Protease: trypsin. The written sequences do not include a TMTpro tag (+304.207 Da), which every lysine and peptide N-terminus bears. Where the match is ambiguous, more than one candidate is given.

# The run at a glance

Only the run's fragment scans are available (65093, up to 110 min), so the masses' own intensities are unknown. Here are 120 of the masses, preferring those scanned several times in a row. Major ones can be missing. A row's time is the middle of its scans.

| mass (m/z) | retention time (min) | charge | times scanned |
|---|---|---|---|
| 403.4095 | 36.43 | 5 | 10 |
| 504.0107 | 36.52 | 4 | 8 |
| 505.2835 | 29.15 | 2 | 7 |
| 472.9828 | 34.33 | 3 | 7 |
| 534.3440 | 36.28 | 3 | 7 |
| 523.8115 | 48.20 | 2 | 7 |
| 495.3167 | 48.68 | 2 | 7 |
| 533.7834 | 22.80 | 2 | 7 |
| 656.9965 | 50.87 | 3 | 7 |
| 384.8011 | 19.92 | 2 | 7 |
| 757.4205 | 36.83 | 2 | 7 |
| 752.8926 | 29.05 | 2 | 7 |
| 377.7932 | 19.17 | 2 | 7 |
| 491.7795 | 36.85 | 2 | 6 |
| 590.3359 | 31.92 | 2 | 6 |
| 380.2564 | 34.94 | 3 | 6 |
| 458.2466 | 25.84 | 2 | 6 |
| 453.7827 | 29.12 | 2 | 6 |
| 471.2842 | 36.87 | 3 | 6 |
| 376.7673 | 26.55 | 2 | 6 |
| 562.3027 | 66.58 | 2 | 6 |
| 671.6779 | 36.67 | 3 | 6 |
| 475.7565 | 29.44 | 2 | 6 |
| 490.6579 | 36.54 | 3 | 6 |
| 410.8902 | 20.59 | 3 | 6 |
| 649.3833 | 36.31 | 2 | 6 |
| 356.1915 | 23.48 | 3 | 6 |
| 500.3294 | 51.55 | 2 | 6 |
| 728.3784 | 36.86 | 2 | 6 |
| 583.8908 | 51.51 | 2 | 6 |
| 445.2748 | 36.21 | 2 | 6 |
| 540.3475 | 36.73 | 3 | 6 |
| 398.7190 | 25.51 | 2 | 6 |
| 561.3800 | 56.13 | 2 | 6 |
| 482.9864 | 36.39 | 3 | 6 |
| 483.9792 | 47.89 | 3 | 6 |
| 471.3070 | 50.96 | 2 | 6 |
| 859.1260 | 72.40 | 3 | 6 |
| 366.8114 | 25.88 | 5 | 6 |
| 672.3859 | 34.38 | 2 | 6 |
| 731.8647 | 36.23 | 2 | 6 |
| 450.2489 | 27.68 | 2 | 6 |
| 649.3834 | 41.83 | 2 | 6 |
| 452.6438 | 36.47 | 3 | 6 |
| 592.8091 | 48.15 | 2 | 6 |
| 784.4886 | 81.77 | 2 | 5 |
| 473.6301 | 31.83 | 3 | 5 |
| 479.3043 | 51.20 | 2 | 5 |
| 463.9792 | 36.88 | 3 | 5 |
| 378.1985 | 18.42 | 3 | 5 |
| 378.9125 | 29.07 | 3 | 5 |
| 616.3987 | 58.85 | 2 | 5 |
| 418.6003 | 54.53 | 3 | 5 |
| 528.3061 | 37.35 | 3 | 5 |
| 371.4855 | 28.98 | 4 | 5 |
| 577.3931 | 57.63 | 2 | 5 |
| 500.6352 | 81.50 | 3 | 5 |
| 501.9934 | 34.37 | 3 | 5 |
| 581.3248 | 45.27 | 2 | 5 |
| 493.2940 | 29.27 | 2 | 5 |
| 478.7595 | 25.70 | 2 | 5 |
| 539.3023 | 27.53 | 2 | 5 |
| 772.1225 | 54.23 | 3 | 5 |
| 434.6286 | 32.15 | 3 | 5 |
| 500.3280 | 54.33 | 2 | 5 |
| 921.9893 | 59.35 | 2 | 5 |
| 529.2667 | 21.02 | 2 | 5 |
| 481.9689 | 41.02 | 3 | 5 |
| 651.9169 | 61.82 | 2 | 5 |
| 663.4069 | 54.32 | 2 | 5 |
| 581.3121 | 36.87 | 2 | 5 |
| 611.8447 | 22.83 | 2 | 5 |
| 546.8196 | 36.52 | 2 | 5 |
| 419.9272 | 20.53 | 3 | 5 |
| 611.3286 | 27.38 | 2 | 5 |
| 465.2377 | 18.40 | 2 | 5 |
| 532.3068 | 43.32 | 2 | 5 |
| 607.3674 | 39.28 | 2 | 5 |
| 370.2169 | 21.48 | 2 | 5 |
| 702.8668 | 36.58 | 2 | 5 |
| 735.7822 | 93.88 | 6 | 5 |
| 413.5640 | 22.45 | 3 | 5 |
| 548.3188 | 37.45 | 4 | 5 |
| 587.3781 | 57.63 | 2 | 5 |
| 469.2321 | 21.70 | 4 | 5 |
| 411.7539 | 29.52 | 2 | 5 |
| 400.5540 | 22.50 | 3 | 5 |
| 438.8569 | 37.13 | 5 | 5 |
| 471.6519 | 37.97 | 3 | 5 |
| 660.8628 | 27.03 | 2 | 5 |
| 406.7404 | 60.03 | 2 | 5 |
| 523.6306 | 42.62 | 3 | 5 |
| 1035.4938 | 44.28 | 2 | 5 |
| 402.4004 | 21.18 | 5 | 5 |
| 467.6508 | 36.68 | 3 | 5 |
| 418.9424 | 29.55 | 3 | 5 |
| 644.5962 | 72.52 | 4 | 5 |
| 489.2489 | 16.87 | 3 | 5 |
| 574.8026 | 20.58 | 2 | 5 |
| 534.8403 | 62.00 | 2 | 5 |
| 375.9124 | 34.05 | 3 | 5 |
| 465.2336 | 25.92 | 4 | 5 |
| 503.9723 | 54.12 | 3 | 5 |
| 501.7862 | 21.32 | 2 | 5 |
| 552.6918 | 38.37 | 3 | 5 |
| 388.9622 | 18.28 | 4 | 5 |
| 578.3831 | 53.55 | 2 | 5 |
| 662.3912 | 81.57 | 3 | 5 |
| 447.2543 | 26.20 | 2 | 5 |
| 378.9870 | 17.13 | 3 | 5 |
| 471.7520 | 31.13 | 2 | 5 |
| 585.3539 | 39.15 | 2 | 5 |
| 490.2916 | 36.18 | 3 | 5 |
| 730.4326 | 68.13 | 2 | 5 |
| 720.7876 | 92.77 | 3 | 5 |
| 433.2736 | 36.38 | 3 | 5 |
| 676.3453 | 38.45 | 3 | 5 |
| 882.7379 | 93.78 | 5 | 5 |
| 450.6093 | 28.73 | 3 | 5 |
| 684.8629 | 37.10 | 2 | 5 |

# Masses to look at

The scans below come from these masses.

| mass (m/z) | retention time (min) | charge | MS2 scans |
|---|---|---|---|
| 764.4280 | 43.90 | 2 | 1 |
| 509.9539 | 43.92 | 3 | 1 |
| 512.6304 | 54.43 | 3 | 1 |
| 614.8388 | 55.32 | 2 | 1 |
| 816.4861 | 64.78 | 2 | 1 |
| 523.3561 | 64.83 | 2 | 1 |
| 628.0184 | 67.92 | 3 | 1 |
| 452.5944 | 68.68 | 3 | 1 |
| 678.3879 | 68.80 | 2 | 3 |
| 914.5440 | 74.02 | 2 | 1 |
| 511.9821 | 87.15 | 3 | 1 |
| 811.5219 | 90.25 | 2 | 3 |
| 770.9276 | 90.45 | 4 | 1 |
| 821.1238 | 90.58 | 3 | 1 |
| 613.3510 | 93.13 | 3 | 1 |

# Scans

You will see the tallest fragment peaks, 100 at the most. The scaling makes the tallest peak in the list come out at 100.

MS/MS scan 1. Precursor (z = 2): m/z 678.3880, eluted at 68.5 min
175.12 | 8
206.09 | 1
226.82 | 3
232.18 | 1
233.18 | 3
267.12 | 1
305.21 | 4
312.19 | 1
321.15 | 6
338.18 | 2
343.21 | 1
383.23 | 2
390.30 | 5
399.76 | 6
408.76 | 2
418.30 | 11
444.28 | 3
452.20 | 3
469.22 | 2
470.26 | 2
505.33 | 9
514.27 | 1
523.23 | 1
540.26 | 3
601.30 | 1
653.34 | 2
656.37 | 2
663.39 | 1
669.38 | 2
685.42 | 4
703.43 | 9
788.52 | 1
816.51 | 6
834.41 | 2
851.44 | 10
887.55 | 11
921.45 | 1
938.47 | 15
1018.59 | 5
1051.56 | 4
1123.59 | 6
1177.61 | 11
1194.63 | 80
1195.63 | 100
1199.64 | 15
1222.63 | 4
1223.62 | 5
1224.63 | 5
Possible sequences:
1. LSPTLAMYR	0.99
Explained peaks: 175.12 -> y1; 338.18 -> y2; 469.22 -> y3; 540.26 -> y4; 653.34 -> y5; 851.44 -> y7; 938.47 -> y8; 418.30 -> b1; 505.33 -> b2; 703.43 -> b4; 816.51 -> b5; 887.55 -> b6; 1018.59 -> b7; 321.15 -> y2-NH3; 452.20 -> y3-NH3; 523.23 -> y4-NH3; 834.41 -> y7-NH3; 921.45 -> y8-NH3; 685.42 -> b4-H2O; 390.30 -> a1; 788.52 -> a5; 669.38 -> prec-H2O++; 312.19 -> internal-PTL; 383.23 -> internal-PTLA; 514.27 -> internal-PTLAM; 305.21 -> tag ion

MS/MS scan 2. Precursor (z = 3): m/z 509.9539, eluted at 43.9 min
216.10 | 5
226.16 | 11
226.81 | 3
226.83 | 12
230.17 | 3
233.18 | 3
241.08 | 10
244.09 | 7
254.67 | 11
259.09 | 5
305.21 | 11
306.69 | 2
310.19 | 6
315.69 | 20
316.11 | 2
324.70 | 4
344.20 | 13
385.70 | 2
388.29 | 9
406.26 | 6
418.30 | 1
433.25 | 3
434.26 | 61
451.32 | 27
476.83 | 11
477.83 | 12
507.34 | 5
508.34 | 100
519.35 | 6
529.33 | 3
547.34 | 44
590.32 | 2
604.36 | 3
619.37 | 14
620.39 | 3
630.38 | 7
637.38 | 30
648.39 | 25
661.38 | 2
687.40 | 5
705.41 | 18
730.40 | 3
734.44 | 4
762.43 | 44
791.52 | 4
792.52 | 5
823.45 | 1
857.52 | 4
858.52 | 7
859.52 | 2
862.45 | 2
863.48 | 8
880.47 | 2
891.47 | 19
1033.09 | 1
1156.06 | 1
Possible sequences:
1. EITGGEEGK	0.99
Explained peaks: 451.32 -> y1; 226.16 -> y1++; 508.34 -> y2; 254.67 -> y2++; 637.38 -> y3; 823.45 -> y5; 880.47 -> y6; 434.26 -> b1; 547.34 -> b2; 648.39 -> b3; 705.41 -> b4; 762.43 -> b5; 891.47 -> b6; 619.37 -> y3-H2O; 310.19 -> y3-H2O++; 862.45 -> y6-H2O; 529.33 -> b2-H2O; 630.38 -> b3-H2O; 687.40 -> b4-H2O; 406.26 -> a1; 519.35 -> a2; 620.39 -> a3; 734.44 -> a5; 863.48 -> a6; 216.10 -> internal-TGG; 241.08 -> internal-EE-H2O; 244.09 -> internal-GGE; 259.09 -> internal-EE; 316.11 -> internal-GEE; 305.21 -> tag ion

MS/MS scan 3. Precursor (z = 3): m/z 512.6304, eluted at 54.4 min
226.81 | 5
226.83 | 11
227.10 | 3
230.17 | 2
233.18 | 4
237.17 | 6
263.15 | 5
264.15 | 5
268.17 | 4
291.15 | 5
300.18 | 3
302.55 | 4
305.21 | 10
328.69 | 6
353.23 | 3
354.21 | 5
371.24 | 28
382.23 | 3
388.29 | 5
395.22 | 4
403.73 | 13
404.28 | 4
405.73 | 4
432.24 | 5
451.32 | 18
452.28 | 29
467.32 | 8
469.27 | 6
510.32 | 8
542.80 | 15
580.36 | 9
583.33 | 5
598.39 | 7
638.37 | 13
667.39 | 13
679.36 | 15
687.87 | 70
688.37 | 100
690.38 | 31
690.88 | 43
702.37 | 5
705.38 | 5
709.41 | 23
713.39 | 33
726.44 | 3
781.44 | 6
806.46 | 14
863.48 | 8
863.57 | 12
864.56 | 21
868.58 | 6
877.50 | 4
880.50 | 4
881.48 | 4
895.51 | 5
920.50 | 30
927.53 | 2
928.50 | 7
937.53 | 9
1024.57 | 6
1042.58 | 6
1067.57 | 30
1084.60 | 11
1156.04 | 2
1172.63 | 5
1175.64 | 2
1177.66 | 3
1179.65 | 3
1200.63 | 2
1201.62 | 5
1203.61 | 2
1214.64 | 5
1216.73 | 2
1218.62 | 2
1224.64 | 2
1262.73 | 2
Possible sequences:
1. FFGGPAQRPVR	0.99
Explained peaks: 371.24 -> y3; 726.44 -> y6; 880.50 -> y8; 937.53 -> y9; 469.27 -> y9++; 1084.60 -> y10; 542.80 -> y10++; 452.28 -> b1; 713.39 -> b4; 881.48 -> b6; 583.33 -> b8++; 353.23 -> y3-H2O; 354.21 -> y3-NH3; 510.32 -> y4-NH3; 709.41 -> y6-NH3; 806.46 -> y7-NH3; 403.73 -> y7-NH3++; 432.24 -> y8-NH3++; 920.50 -> y9-NH3; 1067.57 -> y10-NH3; 863.48 -> b6-H2O; 305.21 -> tag ion

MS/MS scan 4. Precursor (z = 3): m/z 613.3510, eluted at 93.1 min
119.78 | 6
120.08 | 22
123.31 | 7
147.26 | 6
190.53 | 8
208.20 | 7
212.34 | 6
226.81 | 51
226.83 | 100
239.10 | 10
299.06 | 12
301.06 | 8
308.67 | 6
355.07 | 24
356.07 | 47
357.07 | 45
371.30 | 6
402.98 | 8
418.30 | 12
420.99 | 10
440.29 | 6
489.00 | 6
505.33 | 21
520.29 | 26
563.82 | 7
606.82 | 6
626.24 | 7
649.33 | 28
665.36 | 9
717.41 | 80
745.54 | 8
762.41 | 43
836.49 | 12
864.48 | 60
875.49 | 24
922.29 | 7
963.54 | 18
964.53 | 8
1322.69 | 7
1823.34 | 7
Possible sequences:
1. ISPDFVLLEFTRP	0.99
Explained peaks: 520.29 -> y4; 649.33 -> y5; 762.41 -> y6; 875.49 -> y7; 418.30 -> b1; 505.33 -> b2; 717.41 -> b4; 864.48 -> b5; 963.54 -> b6; 120.08 -> immonium F

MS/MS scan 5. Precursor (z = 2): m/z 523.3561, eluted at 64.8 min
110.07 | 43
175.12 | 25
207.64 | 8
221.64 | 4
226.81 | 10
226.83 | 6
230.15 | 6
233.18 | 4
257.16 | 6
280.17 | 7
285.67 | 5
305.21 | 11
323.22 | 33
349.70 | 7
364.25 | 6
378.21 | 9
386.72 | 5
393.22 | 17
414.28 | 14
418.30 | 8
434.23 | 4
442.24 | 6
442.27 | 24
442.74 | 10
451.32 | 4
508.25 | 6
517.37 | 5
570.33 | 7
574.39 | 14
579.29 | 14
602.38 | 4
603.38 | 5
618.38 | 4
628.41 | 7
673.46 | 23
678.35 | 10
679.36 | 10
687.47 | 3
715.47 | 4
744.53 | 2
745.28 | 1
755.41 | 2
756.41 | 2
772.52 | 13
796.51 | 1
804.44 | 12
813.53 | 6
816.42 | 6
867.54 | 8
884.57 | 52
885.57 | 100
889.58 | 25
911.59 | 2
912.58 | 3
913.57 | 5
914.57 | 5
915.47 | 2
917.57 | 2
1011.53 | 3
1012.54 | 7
Possible sequences:
1. LVGVVVR	0.80
Explained peaks: 175.12 -> y1; 628.41 -> y6; 418.30 -> b1; 517.37 -> b2; 574.39 -> b3; 673.46 -> b4; 772.52 -> b5; 257.16 -> y2-NH3; 744.53 -> a5; 305.21 -> tag ion

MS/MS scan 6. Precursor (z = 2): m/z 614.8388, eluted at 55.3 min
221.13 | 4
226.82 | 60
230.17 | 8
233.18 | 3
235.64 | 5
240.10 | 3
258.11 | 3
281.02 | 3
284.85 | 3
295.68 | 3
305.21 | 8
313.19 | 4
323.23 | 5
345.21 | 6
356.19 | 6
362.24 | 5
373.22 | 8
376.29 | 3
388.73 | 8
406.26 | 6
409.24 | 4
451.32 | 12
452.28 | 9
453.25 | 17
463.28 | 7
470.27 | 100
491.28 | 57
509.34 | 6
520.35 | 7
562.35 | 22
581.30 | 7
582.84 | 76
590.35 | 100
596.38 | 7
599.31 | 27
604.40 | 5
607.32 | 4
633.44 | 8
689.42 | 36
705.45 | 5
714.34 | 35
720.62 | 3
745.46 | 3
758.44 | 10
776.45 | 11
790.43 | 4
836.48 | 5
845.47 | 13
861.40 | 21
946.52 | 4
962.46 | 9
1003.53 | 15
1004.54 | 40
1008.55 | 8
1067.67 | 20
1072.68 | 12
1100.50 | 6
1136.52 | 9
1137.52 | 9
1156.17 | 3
Possible sequences: no confident match

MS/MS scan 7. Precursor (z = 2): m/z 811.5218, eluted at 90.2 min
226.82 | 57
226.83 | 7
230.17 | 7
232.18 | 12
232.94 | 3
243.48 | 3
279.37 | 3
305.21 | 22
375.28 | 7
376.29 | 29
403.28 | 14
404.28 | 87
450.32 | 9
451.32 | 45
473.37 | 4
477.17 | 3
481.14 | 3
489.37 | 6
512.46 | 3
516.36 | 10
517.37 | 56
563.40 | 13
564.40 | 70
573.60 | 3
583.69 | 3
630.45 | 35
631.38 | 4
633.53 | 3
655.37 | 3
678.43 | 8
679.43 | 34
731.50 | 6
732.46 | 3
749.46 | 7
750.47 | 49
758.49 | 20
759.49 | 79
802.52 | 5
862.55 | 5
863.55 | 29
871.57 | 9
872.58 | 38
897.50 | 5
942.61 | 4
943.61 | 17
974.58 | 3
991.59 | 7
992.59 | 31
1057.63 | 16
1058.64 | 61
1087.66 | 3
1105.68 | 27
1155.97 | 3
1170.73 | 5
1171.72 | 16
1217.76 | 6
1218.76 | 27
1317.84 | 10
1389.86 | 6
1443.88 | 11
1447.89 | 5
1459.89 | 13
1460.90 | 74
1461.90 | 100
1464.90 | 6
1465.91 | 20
Possible sequences:
1. VLLEIADLK	0.99
Explained peaks: 451.32 -> y1; 564.40 -> y2; 679.43 -> y3; 750.47 -> y4; 863.55 -> y5; 992.59 -> y6; 1105.68 -> y7; 1218.76 -> y8; 404.28 -> b1; 517.37 -> b2; 630.45 -> b3; 759.49 -> b4; 872.58 -> b5; 943.61 -> b6; 1058.64 -> b7; 1171.72 -> b8; 732.46 -> y4-H2O; 974.58 -> y6-H2O; 1087.66 -> y7-H2O; 376.29 -> a1; 489.37 -> a2; 731.50 -> a4; 802.52 -> prec-H2O++; 305.21 -> tag ion

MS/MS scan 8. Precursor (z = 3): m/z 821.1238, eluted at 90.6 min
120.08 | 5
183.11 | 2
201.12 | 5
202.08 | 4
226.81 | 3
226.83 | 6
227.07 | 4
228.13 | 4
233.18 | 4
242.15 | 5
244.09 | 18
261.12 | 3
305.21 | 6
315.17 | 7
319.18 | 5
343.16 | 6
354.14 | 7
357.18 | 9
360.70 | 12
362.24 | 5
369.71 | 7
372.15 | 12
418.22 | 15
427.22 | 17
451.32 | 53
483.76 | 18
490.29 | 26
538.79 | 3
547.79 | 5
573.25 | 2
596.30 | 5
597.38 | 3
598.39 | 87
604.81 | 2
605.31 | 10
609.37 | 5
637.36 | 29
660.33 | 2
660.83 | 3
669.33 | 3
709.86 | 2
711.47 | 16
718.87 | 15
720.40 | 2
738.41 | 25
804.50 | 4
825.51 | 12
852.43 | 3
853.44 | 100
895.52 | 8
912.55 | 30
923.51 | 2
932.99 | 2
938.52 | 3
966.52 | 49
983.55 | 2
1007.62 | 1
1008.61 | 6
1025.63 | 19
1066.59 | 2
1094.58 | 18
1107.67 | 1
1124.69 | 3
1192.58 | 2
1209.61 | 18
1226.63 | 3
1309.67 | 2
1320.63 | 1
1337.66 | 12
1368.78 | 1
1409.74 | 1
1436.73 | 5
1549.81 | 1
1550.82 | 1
Possible sequences:
1. GQFTDLQDQVISNLFK	0.99
Explained peaks: 451.32 -> y1; 598.39 -> y2; 711.47 -> y3; 825.51 -> y4; 912.55 -> y5; 1025.63 -> y6; 1124.69 -> y7; 362.24 -> b1; 490.29 -> b2; 637.36 -> b3; 738.41 -> b4; 853.44 -> b5; 966.52 -> b6; 1094.58 -> b7; 1209.61 -> b8; 1337.66 -> b9; 1436.73 -> b10; 1549.81 -> b11; 895.52 -> y5-NH3; 1007.62 -> y6-H2O; 1008.61 -> y6-NH3; 1107.67 -> y7-NH3; 720.40 -> b4-H2O; 1192.58 -> b8-NH3; 1320.63 -> b9-NH3; 609.37 -> a3; 938.52 -> a6; 1066.59 -> a7; 1309.67 -> a9; 183.11 -> internal-IS-H2O; 201.12 -> internal-IS; 202.08 -> internal-SN; 228.13 -> internal-QV; 242.15 -> internal-LQ; 244.09 -> internal-QD; 315.17 -> internal-ISN; 343.16 -> internal-DQV; 357.18 -> internal-DLQ; 372.15 -> internal-QDQ; 120.08 -> immonium F; 305.21 -> tag ion; 1550.82 -> b11 isotope

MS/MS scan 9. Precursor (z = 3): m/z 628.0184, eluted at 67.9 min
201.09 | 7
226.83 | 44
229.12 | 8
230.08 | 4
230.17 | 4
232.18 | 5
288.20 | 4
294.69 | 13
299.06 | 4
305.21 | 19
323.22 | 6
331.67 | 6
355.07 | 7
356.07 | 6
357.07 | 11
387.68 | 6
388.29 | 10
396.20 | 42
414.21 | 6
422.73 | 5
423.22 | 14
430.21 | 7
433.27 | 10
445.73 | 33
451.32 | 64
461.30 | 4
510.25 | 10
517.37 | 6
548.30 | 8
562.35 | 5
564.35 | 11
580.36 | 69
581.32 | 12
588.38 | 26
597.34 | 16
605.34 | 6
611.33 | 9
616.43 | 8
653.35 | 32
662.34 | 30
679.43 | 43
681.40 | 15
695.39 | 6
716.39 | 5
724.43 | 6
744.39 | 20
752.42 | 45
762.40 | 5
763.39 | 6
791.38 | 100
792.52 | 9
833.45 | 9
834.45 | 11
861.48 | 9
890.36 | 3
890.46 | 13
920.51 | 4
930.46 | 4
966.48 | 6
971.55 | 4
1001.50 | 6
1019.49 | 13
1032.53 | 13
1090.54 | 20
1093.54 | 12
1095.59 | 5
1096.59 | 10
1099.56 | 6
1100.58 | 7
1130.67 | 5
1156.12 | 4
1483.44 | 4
Possible sequences:
1. GAN(deam)NEVEALVEK	0.95
Explained peaks: 451.32 -> y1; 580.36 -> y2; 679.43 -> y3; 792.52 -> y4; 433.27 -> b2; 548.30 -> b3; 662.34 -> b4; 791.38 -> b5; 890.46 -> b6; 1019.49 -> b7; 1090.54 -> b8; 562.35 -> y2-H2O; 716.39 -> y10-H2O++; 763.39 -> a5; 305.21 -> tag ion

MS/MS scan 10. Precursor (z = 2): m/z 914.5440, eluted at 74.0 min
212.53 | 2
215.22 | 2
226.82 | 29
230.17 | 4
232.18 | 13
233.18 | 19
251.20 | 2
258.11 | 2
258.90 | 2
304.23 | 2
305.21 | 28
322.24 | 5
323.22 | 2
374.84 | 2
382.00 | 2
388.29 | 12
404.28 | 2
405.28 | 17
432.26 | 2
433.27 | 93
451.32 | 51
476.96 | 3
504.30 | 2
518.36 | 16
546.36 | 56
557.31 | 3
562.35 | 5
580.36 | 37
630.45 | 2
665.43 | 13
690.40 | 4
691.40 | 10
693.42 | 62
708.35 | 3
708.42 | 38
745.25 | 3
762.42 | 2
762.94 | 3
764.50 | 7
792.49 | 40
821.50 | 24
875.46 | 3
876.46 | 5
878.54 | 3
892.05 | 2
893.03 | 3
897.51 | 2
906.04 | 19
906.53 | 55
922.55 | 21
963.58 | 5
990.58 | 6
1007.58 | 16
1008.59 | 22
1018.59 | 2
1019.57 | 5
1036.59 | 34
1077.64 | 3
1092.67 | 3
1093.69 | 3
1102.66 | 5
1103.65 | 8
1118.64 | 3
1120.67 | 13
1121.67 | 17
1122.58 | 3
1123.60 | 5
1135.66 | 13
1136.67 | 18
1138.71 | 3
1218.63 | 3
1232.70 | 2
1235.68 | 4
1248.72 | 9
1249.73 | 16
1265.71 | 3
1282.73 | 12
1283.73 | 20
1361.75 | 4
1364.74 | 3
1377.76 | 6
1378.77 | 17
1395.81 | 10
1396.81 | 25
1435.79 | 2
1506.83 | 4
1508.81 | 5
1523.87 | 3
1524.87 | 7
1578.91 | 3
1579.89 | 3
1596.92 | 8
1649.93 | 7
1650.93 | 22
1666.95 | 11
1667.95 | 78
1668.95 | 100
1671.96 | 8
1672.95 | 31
Possible sequences:
1. QLFVNTLQEK	0.99
Explained peaks: 451.32 -> y1; 580.36 -> y2; 708.42 -> y3; 821.50 -> y4; 922.55 -> y5; 1036.59 -> y6; 1135.66 -> y7; 1282.73 -> y8; 1395.81 -> y9; 433.27 -> b1; 546.36 -> b2; 693.42 -> b3; 792.49 -> b4; 906.53 -> b5; 1007.58 -> b6; 1120.67 -> b7; 1248.72 -> b8; 1377.76 -> b9; 562.35 -> y2-H2O; 691.40 -> y3-NH3; 1018.59 -> y6-H2O; 1019.57 -> y6-NH3; 1118.64 -> y7-NH3; 1265.71 -> y8-NH3; 1102.66 -> b7-H2O; 405.28 -> a1; 518.36 -> a2; 665.43 -> a3; 764.50 -> a4; 878.54 -> a5; 1092.67 -> a7; 906.04 -> prec-NH3++; 258.11 -> internal-QE; 305.21 -> tag ion; 1121.67 -> b7 isotope; 1136.67 -> y7 isotope

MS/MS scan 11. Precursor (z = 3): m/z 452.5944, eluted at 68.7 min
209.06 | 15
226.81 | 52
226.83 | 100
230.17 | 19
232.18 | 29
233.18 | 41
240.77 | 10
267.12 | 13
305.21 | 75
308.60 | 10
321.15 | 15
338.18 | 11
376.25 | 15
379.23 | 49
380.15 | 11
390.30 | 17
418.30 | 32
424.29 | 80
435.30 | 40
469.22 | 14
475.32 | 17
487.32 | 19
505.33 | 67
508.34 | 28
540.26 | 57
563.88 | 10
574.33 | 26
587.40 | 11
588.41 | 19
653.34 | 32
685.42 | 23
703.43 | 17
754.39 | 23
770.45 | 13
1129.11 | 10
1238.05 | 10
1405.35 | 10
Same neutral mass as scan 1, at another charge and at about the same time. Recurring here: that scan's b1, b2, b4, y2, y3, y4 and y5.
Possible sequences:
1. LSPTLAMYR	0.99
Explained peaks: 338.18 -> y2; 469.22 -> y3; 540.26 -> y4; 653.34 -> y5; 754.39 -> y6; 418.30 -> b1; 505.33 -> b2; 703.43 -> b4; 321.15 -> y2-NH3; 487.32 -> b2-H2O; 685.42 -> b4-H2O; 390.30 -> a1; 305.21 -> tag ion

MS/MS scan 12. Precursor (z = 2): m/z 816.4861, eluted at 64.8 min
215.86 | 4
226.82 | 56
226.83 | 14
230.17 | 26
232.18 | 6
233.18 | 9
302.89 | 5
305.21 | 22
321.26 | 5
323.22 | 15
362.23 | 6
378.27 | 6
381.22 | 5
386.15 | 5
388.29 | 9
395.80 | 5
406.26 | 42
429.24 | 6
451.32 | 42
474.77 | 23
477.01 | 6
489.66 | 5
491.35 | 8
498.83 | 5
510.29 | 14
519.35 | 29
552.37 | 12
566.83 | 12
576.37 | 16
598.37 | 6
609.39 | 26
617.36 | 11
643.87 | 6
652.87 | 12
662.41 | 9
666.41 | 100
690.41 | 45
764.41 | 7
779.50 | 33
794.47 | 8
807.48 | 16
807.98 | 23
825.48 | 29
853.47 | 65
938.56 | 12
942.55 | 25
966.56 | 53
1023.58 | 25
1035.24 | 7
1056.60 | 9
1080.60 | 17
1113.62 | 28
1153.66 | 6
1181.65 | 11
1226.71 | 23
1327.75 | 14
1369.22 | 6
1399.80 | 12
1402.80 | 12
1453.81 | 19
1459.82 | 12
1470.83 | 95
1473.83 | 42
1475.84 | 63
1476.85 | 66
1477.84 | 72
Possible sequences:
1. TLGNYLGGTK	0.99
Explained peaks: 451.32 -> y1; 552.37 -> y2; 609.39 -> y3; 666.41 -> y4; 779.50 -> y5; 942.55 -> y6; 1056.60 -> y7; 1113.62 -> y8; 1226.71 -> y9; 406.26 -> b1; 519.35 -> b2; 576.37 -> b3; 690.41 -> b4; 853.47 -> b5; 966.56 -> b6; 1023.58 -> b7; 1080.60 -> b8; 1181.65 -> b9; 378.27 -> a1; 491.35 -> a2; 662.41 -> a4; 825.48 -> a5; 1153.66 -> a9; 807.48 -> prec-H2O++; 807.98 -> prec-NH3++; 305.21 -> tag ion

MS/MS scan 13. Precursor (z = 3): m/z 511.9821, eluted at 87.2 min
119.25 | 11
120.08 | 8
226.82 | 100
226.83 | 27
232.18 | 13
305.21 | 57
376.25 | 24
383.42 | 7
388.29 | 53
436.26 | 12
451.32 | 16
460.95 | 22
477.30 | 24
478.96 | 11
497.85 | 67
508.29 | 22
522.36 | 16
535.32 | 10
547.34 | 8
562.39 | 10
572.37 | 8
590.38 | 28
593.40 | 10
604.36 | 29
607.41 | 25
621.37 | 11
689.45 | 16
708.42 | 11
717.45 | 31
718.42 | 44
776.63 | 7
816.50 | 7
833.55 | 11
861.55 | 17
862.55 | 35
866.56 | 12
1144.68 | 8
Possible sequences:
1. ELGLVPLGYLR	0.99
Explained peaks: 508.29 -> y4; 621.37 -> y5; 718.42 -> y6; 547.34 -> b2; 604.36 -> b3; 717.45 -> b4; 689.45 -> a4; 305.21 -> tag ion

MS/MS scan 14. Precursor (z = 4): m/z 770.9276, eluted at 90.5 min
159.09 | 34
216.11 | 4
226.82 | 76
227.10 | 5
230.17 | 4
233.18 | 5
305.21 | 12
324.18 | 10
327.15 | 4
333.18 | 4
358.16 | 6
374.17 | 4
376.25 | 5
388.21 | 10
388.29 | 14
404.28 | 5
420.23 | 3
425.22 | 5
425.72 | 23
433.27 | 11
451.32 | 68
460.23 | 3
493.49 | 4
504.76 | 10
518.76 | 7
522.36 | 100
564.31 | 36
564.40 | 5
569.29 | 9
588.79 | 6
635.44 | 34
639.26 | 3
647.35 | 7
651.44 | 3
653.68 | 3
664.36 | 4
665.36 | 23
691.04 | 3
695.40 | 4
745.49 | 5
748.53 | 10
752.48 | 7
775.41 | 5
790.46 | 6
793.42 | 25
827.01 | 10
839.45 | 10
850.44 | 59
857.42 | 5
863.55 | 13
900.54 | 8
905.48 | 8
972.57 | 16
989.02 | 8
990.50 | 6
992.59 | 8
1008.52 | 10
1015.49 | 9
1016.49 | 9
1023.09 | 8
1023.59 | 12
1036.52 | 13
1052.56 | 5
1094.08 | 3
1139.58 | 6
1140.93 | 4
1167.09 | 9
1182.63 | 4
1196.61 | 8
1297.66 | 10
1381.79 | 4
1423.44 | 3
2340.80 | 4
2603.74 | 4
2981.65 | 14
Possible sequences:
1. AGMTQGWTGSFDKLEDLLAK	0.99
Explained peaks: 451.32 -> y1; 522.36 -> y2; 635.44 -> y3; 748.53 -> y4; 863.55 -> y5; 992.59 -> y6; 827.01 -> y9++; 900.54 -> y10++; 972.57 -> y12++; 1023.09 -> y13++; 376.25 -> b1; 433.27 -> b2; 564.31 -> b3; 665.36 -> b4; 793.42 -> b5; 850.44 -> b6; 1036.52 -> b7; 1167.09 -> b16++; 647.35 -> b4-H2O; 775.41 -> b5-H2O; 1008.52 -> a7; 358.16 -> internal-LED; 695.40 -> internal-FDK; 790.46 -> internal-DKLE; 159.09 -> immonium W; 305.21 -> tag ion; 1023.59 -> y13++ isotope

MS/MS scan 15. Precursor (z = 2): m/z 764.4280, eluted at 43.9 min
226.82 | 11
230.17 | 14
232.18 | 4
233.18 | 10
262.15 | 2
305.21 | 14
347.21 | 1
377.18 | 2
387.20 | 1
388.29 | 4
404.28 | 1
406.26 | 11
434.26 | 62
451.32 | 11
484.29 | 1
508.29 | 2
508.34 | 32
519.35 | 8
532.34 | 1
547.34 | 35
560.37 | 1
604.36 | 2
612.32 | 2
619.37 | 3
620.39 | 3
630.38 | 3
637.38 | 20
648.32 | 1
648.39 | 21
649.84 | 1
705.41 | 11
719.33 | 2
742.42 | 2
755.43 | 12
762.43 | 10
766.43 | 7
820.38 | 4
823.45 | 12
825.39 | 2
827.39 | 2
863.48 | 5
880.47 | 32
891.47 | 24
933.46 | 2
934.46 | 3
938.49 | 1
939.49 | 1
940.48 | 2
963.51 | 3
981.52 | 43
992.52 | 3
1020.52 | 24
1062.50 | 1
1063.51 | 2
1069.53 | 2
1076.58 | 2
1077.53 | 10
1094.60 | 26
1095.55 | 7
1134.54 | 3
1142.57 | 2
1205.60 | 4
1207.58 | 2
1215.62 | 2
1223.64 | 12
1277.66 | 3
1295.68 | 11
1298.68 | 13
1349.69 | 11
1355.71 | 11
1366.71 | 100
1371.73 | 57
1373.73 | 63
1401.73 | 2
The same neutral mass as scan 2, in a different charge state and at about the same time. Shared peaks include that scan's b4, b5, b6, y1, y2, y3, y5 and y6.
Possible sequences:
1. EITGGEEGK	0.99
Explained peaks: 451.32 -> y1; 508.34 -> y2; 637.38 -> y3; 766.43 -> y4; 823.45 -> y5; 880.47 -> y6; 981.52 -> y7; 1094.60 -> y8; 434.26 -> b1; 547.34 -> b2; 648.39 -> b3; 705.41 -> b4; 762.43 -> b5; 891.47 -> b6; 1020.52 -> b7; 1077.53 -> b8; 619.37 -> y3-H2O; 963.51 -> y7-H2O; 1076.58 -> y8-H2O; 630.38 -> b3-H2O; 406.26 -> a1; 519.35 -> a2; 620.39 -> a3; 863.48 -> a6; 992.52 -> a7; 755.43 -> prec-H2O++; 305.21 -> tag ion

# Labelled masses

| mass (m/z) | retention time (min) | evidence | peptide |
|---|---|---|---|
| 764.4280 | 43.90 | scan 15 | EITGGEEGK |
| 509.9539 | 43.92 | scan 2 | EITGGEEGK |
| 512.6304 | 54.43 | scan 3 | FFGGPAQRPVR |
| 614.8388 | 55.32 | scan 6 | no label |
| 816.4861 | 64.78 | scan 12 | TLGNYLGGTK |
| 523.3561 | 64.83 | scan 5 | LVGVVVR (uncertain) |
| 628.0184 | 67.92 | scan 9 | GAN(deam)NEVEALVEK |
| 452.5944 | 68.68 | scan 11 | LSPTLAMYR |
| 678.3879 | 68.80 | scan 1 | LSPTLAMYR |
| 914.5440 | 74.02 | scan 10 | QLFVNTLQEK |
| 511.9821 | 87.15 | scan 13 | ELGLVPLGYLR |
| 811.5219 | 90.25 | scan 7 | VLLEIADLK |
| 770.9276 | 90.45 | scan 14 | AGMTQGWTGSFDKLEDLLAK |
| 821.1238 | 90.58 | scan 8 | GQFTDLQDQVISNLFK |
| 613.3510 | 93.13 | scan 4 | ISPDFVLLEFTRP |